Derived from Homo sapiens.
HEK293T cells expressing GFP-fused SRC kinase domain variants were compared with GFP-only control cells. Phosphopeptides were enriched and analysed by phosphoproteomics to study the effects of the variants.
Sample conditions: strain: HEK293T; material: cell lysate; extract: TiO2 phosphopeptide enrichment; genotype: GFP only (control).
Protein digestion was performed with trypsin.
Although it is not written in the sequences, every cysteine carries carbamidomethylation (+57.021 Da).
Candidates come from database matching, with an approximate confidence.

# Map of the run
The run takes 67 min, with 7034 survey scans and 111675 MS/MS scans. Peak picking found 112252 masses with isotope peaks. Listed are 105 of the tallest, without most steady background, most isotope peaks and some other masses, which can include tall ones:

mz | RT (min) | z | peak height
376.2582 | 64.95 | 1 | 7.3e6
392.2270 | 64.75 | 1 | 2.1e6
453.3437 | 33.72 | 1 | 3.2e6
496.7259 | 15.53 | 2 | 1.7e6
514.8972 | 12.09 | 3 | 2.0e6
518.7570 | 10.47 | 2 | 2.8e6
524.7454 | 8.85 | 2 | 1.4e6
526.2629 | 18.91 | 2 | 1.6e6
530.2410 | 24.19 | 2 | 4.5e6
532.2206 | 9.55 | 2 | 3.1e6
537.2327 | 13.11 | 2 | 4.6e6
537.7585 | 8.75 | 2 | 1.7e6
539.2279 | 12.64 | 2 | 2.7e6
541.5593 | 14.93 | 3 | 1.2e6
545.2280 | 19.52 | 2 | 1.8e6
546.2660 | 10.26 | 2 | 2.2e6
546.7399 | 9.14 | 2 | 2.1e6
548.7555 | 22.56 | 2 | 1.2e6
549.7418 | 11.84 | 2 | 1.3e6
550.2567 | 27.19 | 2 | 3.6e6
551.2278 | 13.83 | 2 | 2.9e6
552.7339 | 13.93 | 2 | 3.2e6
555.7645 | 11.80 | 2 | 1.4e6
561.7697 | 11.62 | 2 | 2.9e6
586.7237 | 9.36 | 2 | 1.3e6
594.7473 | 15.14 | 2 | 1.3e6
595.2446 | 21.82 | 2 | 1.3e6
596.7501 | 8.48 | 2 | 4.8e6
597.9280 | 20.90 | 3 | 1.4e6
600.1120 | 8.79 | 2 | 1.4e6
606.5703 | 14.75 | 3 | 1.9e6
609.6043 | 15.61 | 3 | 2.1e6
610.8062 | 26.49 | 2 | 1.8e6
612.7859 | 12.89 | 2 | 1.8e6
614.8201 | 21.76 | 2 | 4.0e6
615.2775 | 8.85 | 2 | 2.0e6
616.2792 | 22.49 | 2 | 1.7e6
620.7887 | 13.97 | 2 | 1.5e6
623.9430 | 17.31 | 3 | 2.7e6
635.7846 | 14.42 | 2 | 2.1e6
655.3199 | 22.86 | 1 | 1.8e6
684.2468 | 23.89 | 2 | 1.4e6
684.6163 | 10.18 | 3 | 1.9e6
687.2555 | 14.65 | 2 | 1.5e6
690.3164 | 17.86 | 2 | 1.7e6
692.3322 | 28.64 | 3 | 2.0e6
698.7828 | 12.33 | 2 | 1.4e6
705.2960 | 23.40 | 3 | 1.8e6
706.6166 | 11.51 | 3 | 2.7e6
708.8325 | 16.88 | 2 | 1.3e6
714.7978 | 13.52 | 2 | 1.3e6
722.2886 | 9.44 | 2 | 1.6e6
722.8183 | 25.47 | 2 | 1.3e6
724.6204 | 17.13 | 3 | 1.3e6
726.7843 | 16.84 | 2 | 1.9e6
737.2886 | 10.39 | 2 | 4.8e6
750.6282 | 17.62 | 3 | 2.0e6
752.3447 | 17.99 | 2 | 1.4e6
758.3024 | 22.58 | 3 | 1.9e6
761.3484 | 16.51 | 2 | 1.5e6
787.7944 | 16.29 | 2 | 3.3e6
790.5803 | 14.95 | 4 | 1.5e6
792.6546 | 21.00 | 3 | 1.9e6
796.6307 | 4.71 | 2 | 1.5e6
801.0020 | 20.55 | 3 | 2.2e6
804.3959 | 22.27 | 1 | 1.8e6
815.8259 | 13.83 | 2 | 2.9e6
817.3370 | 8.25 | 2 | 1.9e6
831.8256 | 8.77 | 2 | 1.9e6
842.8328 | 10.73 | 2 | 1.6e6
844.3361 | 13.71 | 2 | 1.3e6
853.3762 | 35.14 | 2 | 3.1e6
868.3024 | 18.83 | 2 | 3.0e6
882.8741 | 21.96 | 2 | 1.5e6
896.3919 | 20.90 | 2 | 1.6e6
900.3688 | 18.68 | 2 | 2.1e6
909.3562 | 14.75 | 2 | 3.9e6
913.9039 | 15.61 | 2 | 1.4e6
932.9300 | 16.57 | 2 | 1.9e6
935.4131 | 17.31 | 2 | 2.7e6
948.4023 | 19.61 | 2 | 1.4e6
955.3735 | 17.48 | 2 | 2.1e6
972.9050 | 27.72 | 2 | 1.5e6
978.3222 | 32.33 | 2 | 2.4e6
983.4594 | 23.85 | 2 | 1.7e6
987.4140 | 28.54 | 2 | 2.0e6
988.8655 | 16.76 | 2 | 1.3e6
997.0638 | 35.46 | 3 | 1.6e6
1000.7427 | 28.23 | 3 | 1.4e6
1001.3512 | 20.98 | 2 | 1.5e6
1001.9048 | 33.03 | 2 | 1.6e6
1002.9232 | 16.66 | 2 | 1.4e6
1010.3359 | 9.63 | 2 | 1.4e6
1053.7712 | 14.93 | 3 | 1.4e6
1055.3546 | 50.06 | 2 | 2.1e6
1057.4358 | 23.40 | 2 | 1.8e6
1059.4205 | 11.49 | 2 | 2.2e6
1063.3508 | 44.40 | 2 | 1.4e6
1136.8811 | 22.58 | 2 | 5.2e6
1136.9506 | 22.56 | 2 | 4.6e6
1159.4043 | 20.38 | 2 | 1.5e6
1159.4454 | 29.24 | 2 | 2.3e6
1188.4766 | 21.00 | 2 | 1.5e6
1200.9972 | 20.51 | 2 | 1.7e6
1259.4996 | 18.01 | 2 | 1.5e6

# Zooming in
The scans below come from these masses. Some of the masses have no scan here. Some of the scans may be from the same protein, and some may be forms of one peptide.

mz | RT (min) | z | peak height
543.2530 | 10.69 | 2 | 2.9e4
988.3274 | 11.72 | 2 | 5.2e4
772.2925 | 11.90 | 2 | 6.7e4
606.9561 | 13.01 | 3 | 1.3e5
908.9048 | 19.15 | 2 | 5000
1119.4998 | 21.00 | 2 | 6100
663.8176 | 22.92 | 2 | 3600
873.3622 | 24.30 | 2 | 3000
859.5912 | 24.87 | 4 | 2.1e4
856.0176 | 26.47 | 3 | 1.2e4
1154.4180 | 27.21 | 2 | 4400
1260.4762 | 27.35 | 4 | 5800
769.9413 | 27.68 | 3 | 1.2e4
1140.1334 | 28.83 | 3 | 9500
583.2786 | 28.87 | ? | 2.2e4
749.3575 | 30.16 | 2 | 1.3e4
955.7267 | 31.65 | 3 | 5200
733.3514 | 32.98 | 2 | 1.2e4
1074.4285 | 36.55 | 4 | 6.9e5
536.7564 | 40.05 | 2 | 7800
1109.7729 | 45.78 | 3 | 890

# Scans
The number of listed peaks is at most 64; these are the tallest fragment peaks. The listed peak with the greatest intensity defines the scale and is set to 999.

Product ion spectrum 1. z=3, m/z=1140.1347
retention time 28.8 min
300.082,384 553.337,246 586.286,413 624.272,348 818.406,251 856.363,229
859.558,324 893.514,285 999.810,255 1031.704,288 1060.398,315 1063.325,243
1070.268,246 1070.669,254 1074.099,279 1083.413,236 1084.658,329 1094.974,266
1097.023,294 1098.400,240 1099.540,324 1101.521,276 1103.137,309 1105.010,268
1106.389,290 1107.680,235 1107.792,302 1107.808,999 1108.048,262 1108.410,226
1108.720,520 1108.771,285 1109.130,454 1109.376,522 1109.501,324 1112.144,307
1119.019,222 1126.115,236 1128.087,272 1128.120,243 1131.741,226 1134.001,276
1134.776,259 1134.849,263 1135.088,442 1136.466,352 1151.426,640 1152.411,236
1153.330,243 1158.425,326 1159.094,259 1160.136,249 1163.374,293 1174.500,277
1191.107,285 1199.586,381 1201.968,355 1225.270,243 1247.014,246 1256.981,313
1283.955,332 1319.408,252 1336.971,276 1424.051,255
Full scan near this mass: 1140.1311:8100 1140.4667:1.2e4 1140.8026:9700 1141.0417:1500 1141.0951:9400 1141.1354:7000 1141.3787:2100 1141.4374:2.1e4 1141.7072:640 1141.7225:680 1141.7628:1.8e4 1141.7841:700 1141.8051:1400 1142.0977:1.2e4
Annotation: y5 = 586.286, y10 = 1099.540, b20-NH3++ = 1108.410, b21-H2O++ = 1151.426, b23-NH3++ = 1256.981
Ranking: {"ESES(ph)ALMEDRDESEVSDEGGSPISSEGQEPR": "35%", "ES(ph)ESALMEDRDESEVSDEGGSPISSEGQEPR": "10%", "ESESALMEDRDESEVSDEGGS(ph)PISSEGQEPR": "5%", "another sequence or form": "50%"}
Positional isomers that this scan does not fully resolve.
From: Cyclin-G-associated kinase (GAK, O14976), if the peptide is right

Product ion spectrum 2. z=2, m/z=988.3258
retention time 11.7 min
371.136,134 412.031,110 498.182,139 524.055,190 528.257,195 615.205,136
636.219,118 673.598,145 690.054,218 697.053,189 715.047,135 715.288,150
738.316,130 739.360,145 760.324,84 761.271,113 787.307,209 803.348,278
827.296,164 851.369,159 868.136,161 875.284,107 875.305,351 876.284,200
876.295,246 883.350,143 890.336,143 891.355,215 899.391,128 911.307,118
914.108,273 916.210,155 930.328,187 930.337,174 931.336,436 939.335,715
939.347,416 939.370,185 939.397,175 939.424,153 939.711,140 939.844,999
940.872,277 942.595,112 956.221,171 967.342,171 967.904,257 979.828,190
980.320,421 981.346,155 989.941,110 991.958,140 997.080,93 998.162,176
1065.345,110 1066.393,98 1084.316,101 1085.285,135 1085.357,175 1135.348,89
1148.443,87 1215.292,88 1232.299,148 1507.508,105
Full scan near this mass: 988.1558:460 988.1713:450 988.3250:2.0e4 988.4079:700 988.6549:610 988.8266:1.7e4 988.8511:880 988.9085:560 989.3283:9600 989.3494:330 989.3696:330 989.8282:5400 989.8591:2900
Annotation: y3 = 371.136, y5 = 615.205, b4 = 528.257, y9-H2O = 967.342, y15-H3PO4++ = 875.284, b10-H3PO4 = 1148.443, b13-H3PO4 = 1507.508, parent-H3PO4++ = 939.335, parent-NH3++ = 979.828
Ranking: {"KFDHES(ph)S(ph)PGTDEDKS(ph)G": "50%", "KFDHESS(ph)PGT(ph)DEDKS(ph)G": "20%", "KFDHES(ph)SPGT(ph)DEDKS(ph)G": "5%", "another sequence or form": "25%"}
Positional isomers that this scan does not fully resolve.
From: Peptidyl-prolyl cis-trans isomerase G (PPIG, Q13427), if the peptide is right

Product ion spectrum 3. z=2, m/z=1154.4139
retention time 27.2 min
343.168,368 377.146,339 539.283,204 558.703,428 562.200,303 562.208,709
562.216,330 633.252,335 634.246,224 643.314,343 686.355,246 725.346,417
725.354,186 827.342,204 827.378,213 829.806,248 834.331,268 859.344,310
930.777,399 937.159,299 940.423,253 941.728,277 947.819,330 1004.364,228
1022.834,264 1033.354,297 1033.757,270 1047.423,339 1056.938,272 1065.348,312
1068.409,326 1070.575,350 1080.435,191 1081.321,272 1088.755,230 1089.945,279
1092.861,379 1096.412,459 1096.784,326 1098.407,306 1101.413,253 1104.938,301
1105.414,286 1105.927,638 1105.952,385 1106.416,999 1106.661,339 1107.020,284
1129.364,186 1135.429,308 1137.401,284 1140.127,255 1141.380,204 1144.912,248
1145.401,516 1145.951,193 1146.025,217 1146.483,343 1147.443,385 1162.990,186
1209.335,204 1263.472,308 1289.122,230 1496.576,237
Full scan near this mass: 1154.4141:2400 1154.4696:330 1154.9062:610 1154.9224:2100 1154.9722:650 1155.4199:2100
Annotation: y7 = 859.344, y9 = 1141.380, y12 = 1496.576, y17++ = 1033.354, b8-H3PO4 = 827.342, b9-H3PO4 = 940.423, parent-H3PO4++ = 1105.414, parent-H2O++ = 1145.401
Ranking: {"LEGDS(ph)DDLLEDS(ph)DSEEHSR": "80%", "LEGDS(ph)DDLLEDSDS(ph)EEHSR": "5%", "another sequence or form": "15%"}
Positional isomers that this scan does not fully resolve.
From: Dual E2 ubiquitin-conjugating enzyme/E3 ubiquitin-protein ligase BIRC6 (BIRC6, Q9NR09)

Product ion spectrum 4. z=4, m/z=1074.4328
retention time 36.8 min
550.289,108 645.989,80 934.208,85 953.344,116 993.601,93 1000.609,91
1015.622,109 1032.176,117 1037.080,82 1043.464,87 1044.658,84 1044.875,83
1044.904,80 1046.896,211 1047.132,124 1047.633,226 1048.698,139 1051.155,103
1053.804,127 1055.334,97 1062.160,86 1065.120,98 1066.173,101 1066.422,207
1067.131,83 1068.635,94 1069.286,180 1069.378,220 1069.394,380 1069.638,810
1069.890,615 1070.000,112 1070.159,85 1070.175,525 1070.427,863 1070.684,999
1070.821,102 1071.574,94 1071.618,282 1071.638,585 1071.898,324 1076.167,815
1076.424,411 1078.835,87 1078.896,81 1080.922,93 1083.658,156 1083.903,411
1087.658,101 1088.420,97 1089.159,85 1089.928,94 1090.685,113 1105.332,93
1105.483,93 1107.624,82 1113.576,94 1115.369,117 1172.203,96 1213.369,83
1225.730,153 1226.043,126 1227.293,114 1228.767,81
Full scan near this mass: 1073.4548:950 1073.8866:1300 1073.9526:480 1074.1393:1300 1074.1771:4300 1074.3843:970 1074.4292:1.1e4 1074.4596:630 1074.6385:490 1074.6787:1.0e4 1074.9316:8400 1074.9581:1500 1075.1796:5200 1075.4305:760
Annotation: no assignments
Ranking: not identified

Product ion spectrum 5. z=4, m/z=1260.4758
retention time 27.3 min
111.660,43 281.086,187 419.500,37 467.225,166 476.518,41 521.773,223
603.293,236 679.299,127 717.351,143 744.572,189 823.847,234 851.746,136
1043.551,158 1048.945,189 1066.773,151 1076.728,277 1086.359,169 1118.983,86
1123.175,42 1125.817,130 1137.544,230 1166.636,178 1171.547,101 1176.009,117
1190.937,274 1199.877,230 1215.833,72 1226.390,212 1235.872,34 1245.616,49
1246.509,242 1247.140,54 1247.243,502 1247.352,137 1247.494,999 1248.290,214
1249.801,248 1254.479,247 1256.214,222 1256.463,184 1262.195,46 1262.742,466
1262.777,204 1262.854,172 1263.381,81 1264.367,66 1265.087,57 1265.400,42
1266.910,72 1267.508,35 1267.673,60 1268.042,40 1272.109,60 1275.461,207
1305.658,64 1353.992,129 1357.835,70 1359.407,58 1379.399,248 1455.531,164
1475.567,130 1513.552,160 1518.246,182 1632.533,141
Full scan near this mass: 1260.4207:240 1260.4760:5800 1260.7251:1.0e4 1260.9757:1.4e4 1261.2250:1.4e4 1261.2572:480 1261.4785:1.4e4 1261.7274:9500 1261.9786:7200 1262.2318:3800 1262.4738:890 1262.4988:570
Annotation: no assignments
Ranking: not identified

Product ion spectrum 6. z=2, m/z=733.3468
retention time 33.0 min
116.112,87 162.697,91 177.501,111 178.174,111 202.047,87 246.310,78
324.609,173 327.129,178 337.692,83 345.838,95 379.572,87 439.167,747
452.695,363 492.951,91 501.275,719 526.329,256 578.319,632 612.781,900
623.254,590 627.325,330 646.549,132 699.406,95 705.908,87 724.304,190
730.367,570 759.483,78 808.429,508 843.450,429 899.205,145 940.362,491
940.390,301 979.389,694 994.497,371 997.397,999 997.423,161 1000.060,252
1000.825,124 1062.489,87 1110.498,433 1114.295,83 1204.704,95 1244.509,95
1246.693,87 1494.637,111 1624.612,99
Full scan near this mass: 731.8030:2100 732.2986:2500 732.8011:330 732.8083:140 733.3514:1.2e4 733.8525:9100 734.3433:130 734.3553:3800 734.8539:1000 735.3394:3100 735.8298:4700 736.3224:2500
Annotation: y3 = 439.167, y5 = 623.254, y6 = 724.304, y8 = 940.390, y9 = 997.397, y10 = 1110.498, b5 = 526.329, b8 = 843.450, y9-H2O = 979.389
Ranking: {"ELILGSETPSS(ph)PR": "55%", "ELILGSETPS(ph)SPR": "35%", "another sequence or form": "10%"}
Positional isomers that this scan does not fully resolve.
From: Adrenocortical dysplasia protein homolog (ACD, Q96AP0)

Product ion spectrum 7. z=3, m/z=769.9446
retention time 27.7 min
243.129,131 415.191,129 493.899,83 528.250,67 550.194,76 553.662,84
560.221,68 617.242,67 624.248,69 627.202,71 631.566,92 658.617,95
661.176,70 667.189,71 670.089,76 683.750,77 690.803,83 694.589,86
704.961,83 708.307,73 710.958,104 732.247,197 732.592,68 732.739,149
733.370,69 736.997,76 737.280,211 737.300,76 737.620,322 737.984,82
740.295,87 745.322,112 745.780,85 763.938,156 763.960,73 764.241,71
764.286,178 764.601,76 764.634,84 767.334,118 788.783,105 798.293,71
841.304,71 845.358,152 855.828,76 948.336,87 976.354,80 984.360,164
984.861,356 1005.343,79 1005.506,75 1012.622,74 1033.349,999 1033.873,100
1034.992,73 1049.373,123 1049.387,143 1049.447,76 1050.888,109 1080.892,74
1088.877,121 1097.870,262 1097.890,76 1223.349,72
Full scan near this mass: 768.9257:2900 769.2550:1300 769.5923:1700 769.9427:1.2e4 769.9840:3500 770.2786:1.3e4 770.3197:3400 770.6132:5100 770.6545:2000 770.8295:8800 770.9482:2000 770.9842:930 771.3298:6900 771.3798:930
Annotation: y4 = 528.250, y8++ = 553.662, y11++ = 732.247, y12++ = 788.783, y17++ = 1033.349, y18++ = 1097.870, b6 = 617.242, b8 = 845.358, y10-NH3++ = 667.189, y17-H3PO4++ = 984.360, y18-H2O++ = 1088.877, parent-H3PO4+++ = 737.280, parent-H2O+++ = 763.938, parent-H3PO4+++ isotope = 737.620, y17-H3PO4++ isotope = 984.861
Ranking: {"LEGDSDDLLEDS(ph)DS(ph)EEHSR": "70%", "LEGDSDDLLEDS(ph)DSEEHS(ph)R": "10%", "LEGDSDDLLEDSDS(ph)EEHS(ph)R": "10%"}
Positional isomers that this scan does not fully resolve.
From: Dual E2 ubiquitin-conjugating enzyme/E3 ubiquitin-protein ligase BIRC6 (BIRC6, Q9NR09)

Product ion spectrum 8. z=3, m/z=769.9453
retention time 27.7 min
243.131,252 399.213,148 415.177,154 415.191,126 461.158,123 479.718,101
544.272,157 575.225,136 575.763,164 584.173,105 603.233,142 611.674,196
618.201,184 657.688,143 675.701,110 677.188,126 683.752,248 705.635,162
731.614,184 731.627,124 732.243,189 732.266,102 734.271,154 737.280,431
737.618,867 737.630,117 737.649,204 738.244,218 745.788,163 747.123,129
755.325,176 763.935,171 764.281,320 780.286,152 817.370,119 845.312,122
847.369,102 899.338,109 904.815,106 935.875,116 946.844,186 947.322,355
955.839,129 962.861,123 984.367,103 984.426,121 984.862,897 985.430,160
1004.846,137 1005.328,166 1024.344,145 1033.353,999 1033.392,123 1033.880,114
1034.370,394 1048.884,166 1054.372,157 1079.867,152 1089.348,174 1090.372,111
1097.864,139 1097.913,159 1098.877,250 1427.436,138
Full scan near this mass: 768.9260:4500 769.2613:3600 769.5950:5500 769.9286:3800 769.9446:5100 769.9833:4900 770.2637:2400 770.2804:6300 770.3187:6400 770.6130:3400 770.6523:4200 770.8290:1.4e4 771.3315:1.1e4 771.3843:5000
Annotation: y3 = 399.213, y10++ = 675.701, y11++ = 732.243, y15++ = 947.322, y16++ = 1004.846, y17++ = 1033.353, y18++ = 1097.864, b2 = 243.131, b4 = 415.177, b7 = 732.266, y7-H2O++ = 461.158, y16-H3PO4++ = 955.839, y17-H3PO4++ = 984.367, y17-H2O++ = 1024.344, y18-H3PO4++ = 1048.884, y18-NH3++ = 1089.348, parent-H3PO4+++ = 737.280, parent-H2O+++ = 763.935, parent-NH3+++ = 764.281, parent-H3PO4+++ isotope = 737.618
Ranking: {"LEGDSDDLLEDS(ph)DS(ph)EEHSR": "75%", "LEGDSDDLLEDSDS(ph)EEHS(ph)R": "10%", "another sequence or form": "15%"}
Positional isomers that this scan does not fully resolve.
From: Dual E2 ubiquitin-conjugating enzyme/E3 ubiquitin-protein ligase BIRC6 (BIRC6, Q9NR09)

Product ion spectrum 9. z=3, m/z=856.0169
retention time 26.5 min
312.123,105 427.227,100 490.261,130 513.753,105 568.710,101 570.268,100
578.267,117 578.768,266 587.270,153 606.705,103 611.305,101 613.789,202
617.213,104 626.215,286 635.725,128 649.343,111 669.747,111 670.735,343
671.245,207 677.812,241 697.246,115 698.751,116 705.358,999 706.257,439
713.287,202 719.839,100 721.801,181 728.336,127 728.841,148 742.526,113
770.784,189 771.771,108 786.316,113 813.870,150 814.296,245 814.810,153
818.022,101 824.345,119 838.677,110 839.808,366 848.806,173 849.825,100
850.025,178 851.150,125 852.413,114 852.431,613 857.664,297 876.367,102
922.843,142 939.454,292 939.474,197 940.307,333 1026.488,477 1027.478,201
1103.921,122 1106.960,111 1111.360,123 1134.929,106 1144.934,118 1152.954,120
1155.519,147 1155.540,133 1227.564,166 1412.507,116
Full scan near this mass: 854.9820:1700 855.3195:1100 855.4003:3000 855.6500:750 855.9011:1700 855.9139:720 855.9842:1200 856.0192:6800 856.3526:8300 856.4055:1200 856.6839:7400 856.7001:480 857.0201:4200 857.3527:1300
Annotation: y4 = 490.261, y6 = 705.358, y7 = 852.413, y8 = 939.454, y9 = 1026.488, y9++ = 513.753, y10 = 1155.519, y10++ = 578.267, y11++ = 613.789, y13++ = 677.812, y14++ = 728.336, y16++ = 813.870, b9 = 940.307, b11 = 1111.360, y14-NH3++ = 719.839, b8-H3PO4 = 713.287, parent-H2O+++ = 850.025, y14++ isotope = 728.841
Ranking: {"AADSQNS(ph)GEGNTGAAESSFSQEVSR": "45%", "AADS(ph)QNSGEGNTGAAESSFSQEVSR": "45%"}
Positional isomers that this scan does not fully resolve.
From: Nucleoprotein TPR (TPR, P12270)

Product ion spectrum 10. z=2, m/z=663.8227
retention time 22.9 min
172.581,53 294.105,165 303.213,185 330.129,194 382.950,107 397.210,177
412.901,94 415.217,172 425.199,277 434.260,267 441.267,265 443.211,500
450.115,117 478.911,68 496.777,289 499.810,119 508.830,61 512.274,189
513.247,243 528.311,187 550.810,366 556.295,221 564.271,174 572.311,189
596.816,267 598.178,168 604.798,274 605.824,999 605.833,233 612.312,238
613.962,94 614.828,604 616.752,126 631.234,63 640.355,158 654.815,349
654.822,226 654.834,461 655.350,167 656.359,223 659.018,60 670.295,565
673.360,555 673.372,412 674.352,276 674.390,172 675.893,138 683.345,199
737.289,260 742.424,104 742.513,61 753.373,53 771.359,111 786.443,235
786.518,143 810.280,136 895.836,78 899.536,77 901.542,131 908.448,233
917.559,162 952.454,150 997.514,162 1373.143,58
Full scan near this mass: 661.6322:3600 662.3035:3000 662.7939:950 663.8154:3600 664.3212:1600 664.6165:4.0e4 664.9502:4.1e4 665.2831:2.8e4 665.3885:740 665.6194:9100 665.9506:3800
Annotation: y2 = 303.213, y5 = 670.295, y8 = 997.514, b3 = 330.129, b4 = 443.211, b5 = 556.295, y5-H3PO4 = 572.311, y6-H3PO4 = 673.360, y7-H3PO4 = 786.443, y8-H3PO4 = 899.536, b4-H2O = 425.199, a4 = 415.217, parent-H3PO4++ = 614.828, parent-H2O++ = 654.815
Ranking: {"EAELLTS(ph)AEKR": "98%"}
From: Mitotic checkpoint serine/threonine-protein kinase BUB1 beta (BUB1B, O60566)

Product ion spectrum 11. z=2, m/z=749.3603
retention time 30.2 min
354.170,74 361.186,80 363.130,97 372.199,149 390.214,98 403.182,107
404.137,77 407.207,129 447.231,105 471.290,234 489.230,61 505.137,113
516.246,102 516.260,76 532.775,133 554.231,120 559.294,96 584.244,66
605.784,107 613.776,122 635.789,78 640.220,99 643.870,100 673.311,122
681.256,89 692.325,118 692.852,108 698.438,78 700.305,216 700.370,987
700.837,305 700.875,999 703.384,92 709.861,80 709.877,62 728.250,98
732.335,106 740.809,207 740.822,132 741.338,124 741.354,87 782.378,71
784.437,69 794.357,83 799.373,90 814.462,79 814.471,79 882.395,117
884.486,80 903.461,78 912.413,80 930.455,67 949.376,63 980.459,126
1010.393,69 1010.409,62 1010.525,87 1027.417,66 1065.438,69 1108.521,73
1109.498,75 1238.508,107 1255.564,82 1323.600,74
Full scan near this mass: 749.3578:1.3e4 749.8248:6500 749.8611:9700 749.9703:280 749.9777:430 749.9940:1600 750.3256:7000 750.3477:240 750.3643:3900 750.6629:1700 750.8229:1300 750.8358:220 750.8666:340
Annotation: y4 = 471.290, y8 = 884.486, y10 = 1108.521, y11 = 1255.564, y12++ = 692.325, b3 = 390.214, b4 = 447.231, b9 = 1027.417, b11 = 1238.508, y10-H3PO4 = 1010.525, b3-H2O = 372.199, b5-H3PO4 = 516.260, b9-NH3 = 1010.393, b10-NH3++ = 554.231, parent-H3PO4++ = 700.370, parent-H3PO4++ isotope = 700.875
Ranking: {"NKFGS(ph)ADNIPNLK": "99%"}
From: Transmembrane and coiled-coil domains protein 1 (TMCC1, O94876)

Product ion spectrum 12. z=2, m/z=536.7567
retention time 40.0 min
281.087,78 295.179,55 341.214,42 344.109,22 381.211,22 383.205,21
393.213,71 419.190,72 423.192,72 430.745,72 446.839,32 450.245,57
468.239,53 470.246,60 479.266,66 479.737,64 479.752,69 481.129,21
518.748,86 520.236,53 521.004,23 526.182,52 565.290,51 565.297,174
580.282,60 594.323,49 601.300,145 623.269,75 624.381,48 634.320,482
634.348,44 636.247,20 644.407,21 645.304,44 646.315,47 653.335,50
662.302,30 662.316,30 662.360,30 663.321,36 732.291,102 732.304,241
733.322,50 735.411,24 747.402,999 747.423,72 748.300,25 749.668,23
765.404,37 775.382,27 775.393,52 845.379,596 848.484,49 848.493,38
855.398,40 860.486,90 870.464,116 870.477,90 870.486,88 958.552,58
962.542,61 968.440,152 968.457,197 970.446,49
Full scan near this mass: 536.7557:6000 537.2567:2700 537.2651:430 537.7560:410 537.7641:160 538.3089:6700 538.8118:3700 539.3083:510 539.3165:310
Annotation: y3 = 381.211, y4 = 468.239, y5 = 565.297, y6 = 732.291, y7 = 845.379, y7++ = 423.192, y8++ = 479.737, b3 = 341.214, y6-H3PO4 = 634.320, y7-H3PO4 = 747.402, y8-H3PO4 = 860.486, y8-H3PO4++ = 430.745, b6-H3PO4 = 594.323, int. LS(ph) = 281.087, int. PSSF = 419.190
Ranking: {"NLLS(ph)PSSFK": "99%"}
From: Zinc finger homeobox protein 4 (ZFHX4, Q86UP3)

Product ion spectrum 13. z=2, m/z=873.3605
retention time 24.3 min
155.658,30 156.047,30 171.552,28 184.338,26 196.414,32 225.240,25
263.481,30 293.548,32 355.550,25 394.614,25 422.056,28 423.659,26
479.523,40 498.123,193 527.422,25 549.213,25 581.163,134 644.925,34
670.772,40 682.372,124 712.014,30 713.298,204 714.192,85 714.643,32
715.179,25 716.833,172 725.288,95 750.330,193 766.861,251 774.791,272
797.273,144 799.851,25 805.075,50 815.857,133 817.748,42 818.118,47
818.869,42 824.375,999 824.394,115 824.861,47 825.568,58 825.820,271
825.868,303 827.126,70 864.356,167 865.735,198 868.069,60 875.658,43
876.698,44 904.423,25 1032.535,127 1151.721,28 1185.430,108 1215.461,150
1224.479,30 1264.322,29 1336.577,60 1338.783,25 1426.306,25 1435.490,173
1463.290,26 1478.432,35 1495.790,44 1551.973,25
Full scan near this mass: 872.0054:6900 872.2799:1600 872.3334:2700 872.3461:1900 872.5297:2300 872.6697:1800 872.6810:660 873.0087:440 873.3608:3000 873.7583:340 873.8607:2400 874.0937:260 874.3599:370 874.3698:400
Annotation: y8 = 904.423, y9 = 1032.535, y14++ = 815.857, b6 = 714.192, b10 = 1185.430, y14-H3PO4++ = 766.861, b5-H2O = 581.163, parent-H3PO4++ = 824.375, parent-H2O++ = 864.356, int. S(ph)QSD = 498.123
Ranking: {"DTS(ph)QSDKDLDDALDK": "35%", "DTSQS(ph)DKDLDDALDK": "35%", "DT(ph)SQSDKDLDDALDK": "20%"}
Positional isomers that this scan does not fully resolve.
From: Isoform 5 of Calpastatin (CAST, P20810-5) (or a close relative)

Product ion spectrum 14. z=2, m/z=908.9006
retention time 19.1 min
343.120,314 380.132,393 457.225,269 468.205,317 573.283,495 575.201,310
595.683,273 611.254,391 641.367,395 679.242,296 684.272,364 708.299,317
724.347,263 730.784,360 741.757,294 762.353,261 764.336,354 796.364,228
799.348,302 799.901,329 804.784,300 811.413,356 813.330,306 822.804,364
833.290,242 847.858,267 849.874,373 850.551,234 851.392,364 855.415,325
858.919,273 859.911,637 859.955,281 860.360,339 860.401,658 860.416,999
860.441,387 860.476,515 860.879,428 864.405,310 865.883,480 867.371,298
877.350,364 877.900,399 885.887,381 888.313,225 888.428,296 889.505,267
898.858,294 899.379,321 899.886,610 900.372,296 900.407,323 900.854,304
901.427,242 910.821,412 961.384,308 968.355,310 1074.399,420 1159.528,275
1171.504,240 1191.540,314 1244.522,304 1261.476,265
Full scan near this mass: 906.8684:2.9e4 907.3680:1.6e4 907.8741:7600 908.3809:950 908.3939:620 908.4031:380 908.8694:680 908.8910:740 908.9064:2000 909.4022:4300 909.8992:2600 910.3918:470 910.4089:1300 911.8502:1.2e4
Annotation: y9 = 1074.399, y11 = 1244.522, b5 = 573.283, b15-NH3++ = 813.330, parent-H3PO4++ = 859.911, parent-H2O++ = 899.886, parent-NH3++ = 900.372
Ranking: {"SKEEVGINTETS(ph)SAER": "20%", "SKEEVGINTETSS(ph)AER": "20%", "SKEEVGINTET(ph)SSAER": "15%", "another sequence or form": "45%"}
Positional isomers that this scan does not fully resolve.
From: Bifunctional 3'-5' exonuclease/ATP-dependent helicase WRN (WRN, Q14191), if the peptide is right

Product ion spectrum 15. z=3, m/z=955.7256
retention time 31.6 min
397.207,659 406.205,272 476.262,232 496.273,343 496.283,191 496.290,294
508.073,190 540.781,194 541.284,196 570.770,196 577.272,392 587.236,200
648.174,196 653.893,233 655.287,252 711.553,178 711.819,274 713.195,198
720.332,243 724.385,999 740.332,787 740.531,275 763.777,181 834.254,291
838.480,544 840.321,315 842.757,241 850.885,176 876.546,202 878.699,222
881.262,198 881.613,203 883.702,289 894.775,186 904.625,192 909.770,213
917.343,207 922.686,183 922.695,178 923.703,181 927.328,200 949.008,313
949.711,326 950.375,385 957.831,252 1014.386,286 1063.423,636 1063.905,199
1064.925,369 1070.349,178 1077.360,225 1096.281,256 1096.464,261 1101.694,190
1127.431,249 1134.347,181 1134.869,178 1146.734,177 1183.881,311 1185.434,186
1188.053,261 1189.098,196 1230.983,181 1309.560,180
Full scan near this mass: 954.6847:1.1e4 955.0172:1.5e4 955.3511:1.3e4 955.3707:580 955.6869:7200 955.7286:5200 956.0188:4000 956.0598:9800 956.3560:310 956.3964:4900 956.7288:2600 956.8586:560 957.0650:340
Annotation: y4 = 406.205, y6 = 577.272, y7 = 740.332, y17++ = 950.375, b11 = 1309.560, b11++ = 655.287, b18++ = 1063.423, parent-H2O+++ = 949.711
Ranking: {"LDVKS(ph)IDDEDVDENEDDVYGNSSGR": "60%", "another sequence or form": "40%"}
From: Putative protein SNX29P2 (SNX29P2, Q8IUI4) (or a close relative), if the peptide is right

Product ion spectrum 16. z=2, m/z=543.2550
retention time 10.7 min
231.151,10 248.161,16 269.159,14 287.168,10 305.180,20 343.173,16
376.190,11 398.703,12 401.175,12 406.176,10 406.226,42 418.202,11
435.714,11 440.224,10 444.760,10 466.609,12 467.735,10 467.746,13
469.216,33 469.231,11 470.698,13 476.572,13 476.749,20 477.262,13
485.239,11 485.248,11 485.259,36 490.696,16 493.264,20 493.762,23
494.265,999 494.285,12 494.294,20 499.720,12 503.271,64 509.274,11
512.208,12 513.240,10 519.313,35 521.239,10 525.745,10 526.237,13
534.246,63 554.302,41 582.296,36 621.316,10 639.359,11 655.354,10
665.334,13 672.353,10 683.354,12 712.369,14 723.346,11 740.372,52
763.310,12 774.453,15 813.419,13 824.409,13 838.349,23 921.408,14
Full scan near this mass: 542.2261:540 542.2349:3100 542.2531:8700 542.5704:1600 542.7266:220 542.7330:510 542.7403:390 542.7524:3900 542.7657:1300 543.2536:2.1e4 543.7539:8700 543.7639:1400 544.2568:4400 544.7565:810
Annotation: y2 = 248.161, y3 = 305.180, y4 = 406.226, y5 = 519.313, b3 = 343.173, b8 = 838.349, y3-H2O = 287.168, b5-H3PO4 = 469.216, b6-H3PO4 = 582.296, b7-H3PO4 = 683.354, b7-H2O = 763.310, b8-H3PO4 = 740.372, parent-H3PO4++ = 494.265, parent-H2O++ = 534.246
Ranking: {"GREGS(ph)LTGTK": "99%"}
From: Brefeldin A-inhibited guanine nucleotide-exchange protein 1 (ARFGEF1, Q9Y6D6)

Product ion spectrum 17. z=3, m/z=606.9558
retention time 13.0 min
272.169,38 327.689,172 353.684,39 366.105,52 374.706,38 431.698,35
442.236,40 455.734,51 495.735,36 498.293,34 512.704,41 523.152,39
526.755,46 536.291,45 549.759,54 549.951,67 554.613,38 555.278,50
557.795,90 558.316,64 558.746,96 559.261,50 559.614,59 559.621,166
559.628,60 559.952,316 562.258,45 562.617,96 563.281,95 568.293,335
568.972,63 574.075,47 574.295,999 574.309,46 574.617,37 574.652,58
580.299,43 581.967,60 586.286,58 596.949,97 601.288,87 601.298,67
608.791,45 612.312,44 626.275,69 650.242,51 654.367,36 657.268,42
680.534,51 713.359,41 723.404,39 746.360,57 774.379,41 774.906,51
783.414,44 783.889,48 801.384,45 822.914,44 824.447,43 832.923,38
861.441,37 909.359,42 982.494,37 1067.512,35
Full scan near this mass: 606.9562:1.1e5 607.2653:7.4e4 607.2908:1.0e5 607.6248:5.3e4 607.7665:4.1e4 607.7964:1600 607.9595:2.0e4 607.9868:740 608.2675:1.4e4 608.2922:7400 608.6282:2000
Annotation: y2 = 272.169, y5 = 654.367, y5++ = 327.689, b7 = 713.359, y6-H3PO4 = 723.404, y7-H3PO4 = 824.447, b11-H3PO4 = 1067.512, parent-H3PO4+++ = 574.295, parent-NH3+++ = 601.288, int. PTS(ph) = 366.105
Ranking: {"RPAEATSSPTS(ph)PERPR": "70%", "RPAEATSS(ph)PTSPERPR": "15%", "another sequence or form": "15%"}
Positional isomers that this scan does not fully resolve.
From: Multiple myeloma tumor-associated protein 2 (MMTAG2, Q9BU76)

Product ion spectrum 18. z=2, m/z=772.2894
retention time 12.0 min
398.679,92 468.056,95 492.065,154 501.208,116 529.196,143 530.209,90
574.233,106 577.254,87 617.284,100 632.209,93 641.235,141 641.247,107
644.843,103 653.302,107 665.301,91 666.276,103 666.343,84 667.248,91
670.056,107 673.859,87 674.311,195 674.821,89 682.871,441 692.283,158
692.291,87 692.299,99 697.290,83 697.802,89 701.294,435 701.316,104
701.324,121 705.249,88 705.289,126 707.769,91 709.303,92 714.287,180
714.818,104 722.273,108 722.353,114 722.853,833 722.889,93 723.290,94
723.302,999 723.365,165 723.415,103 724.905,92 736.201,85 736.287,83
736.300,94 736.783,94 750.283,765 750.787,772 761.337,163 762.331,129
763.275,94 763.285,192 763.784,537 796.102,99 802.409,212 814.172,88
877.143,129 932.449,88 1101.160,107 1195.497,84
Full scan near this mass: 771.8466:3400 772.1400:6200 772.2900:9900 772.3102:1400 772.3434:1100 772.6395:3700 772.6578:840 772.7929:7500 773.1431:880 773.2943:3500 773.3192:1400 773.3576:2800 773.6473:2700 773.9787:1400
Annotation: y7 = 761.337, y11++ = 641.235, b4 = 529.196, a4 = 501.208, parent-H3PO4++ = 723.290, parent-H2O++ = 763.275, parent-NH3++ = 763.784
Ranking: {"FDHES(ph)SPGTDEDK": "55%", "FDHESS(ph)PGTDEDK": "30%"}
Positional isomers that this scan does not fully resolve.
From: Peptidyl-prolyl cis-trans isomerase G (PPIG, Q13427)

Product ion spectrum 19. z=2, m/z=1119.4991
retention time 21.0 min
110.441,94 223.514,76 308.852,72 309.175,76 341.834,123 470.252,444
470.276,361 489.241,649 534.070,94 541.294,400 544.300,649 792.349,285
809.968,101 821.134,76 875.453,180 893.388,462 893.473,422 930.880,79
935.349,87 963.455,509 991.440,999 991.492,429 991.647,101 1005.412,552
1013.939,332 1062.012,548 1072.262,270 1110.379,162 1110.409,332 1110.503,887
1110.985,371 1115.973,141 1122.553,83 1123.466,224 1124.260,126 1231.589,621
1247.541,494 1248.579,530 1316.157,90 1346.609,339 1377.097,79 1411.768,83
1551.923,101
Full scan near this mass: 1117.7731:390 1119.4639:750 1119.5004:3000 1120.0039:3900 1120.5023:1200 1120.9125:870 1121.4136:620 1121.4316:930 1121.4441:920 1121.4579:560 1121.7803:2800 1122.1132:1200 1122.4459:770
Annotation: y7 = 792.349, y8 = 893.388, y11 = 1247.541, y12 = 1346.609, b4 = 470.252, b5 = 541.294, b9 = 991.440, y9-NH3 = 1005.412, b9-H3PO4 = 893.473, parent-NH3++ = 1110.985
Ranking: {"VLQEASS(ph)PVPQETNSNTDNK": "65%", "VLQEAS(ph)SPVPQETNSNTDNK": "25%", "another sequence or form": "10%"}
Positional isomers that this scan does not fully resolve.
From: Zinc finger homeobox protein 4 (ZFHX4, Q86UP3)

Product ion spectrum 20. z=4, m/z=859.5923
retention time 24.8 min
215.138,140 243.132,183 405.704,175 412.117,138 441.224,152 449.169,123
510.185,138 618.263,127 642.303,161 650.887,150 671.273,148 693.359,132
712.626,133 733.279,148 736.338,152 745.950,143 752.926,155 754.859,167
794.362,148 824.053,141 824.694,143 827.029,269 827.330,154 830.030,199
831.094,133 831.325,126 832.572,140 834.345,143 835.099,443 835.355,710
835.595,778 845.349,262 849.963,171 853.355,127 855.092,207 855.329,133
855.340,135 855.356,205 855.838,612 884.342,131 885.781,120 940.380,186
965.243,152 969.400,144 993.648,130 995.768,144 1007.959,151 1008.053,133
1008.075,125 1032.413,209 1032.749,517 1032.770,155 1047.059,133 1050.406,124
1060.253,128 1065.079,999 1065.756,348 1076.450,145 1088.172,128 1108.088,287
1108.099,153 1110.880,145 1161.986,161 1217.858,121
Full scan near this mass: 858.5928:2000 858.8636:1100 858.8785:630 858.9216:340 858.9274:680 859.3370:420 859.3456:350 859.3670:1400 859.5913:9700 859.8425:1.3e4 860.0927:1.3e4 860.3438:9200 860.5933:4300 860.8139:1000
Annotation: no assignments
Ranking: unknown

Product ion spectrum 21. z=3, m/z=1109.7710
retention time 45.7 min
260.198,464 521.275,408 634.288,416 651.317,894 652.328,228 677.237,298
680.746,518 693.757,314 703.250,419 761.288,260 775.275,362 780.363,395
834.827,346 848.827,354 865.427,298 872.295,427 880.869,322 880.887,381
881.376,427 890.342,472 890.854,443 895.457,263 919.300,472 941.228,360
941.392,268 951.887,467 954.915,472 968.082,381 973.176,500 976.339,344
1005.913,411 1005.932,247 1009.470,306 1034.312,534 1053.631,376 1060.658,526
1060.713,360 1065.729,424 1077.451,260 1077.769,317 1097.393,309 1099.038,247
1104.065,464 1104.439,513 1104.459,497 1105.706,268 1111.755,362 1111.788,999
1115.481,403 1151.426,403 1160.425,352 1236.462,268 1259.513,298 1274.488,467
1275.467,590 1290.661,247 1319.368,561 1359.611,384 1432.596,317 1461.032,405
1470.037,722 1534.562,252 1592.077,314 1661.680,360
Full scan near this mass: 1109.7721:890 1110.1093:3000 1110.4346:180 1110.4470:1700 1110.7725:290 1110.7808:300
Annotation: y2 = 260.198, y5 = 651.317, y6 = 780.363, y13 = 1661.680, y14++ = 880.869, y16++ = 1005.913, b19++ = 1160.425, b21++ = 1274.488, b25++ = 1534.562, y5-NH3 = 634.288, b12-H2O++ = 693.757, b13-H2O++ = 775.275, b15-H2O++ = 881.376, b19-H2O++ = 1151.426
Ranking: {"HLS(ph)PNDNENDTSYVIES(ph)DEDLEMEMLK": "25%", "HLS(ph)PNDNENDTS(ph)YVIESDEDLEMEMLK": "25%", "HLS(ph)PNDNENDTSY(ph)VIESDEDLEMEMLK": "15%", "HLS(ph)PNDNENDT(ph)SYVIESDEDLEMEMLK": "15%", "another sequence or form": "20%"}
Positional isomers that this scan does not fully resolve.
From: Bifunctional 3'-5' exonuclease/ATP-dependent helicase WRN (WRN, Q14191)

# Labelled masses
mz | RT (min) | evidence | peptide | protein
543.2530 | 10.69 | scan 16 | GREGS(ph)LTGTK | ARFGEF1
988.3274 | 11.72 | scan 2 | KFDHES(ph)S(ph)PGTDEDKS(ph)G (uncertain) | PPIG, if the peptide is right
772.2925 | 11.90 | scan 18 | FDHES(ph)SPGTDEDK (site uncertain) | PPIG
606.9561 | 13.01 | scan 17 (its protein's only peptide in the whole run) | RPAEATSSPTS(ph)PERPR (site uncertain) | MMTAG2 (rests on one peptide)
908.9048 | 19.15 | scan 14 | SKEEVGINTETS(ph)SAER (only a guess) | WRN, if the peptide is right
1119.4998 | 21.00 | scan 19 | VLQEASS(ph)PVPQETNSNTDNK (site uncertain) | ZFHX4
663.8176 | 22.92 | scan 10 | EAELLTS(ph)AEKR | BUB1B
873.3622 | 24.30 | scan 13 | DTS(ph)QSDKDLDDALDK (site uncertain) | CAST (or a close relative)
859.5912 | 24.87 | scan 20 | unknown | -
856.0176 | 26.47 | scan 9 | AADSQNS(ph)GEGNTGAAESSFSQEVSR (site uncertain) | TPR
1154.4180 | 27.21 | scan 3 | LEGDS(ph)DDLLEDS(ph)DSEEHSR (site uncertain) | BIRC6
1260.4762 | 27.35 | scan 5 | unknown | -
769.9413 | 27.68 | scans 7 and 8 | LEGDSDDLLEDS(ph)DS(ph)EEHSR (site uncertain) | BIRC6
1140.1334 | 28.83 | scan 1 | ESES(ph)ALMEDRDESEVSDEGGSPISSEGQEPR (only a guess) | GAK, if the peptide is right
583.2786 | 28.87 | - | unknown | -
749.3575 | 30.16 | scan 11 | NKFGS(ph)ADNIPNLK | TMCC1
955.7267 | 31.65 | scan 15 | LDVKS(ph)IDDEDVDENEDDVYGNSSGR (uncertain) | SNX29P2 (or a close relative), if the peptide is right
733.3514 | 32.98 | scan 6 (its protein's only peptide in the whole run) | ELILGSETPSS(ph)PR (site uncertain) | ACD (rests on one peptide)
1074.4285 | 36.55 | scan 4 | unknown | -
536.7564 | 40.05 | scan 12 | NLLS(ph)PSSFK | ZFHX4
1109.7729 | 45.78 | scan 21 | HLS(ph)PNDNENDTSYVIES(ph)DEDLEMEMLK (site uncertain) | WRN

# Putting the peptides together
- Scans 12 and 19: 2 peptides of Zinc finger homeobox protein 4 (ZFHX4, Q86UP3). These scans cover residues 1527-1546 and 2721-2729 of its 3567 residues.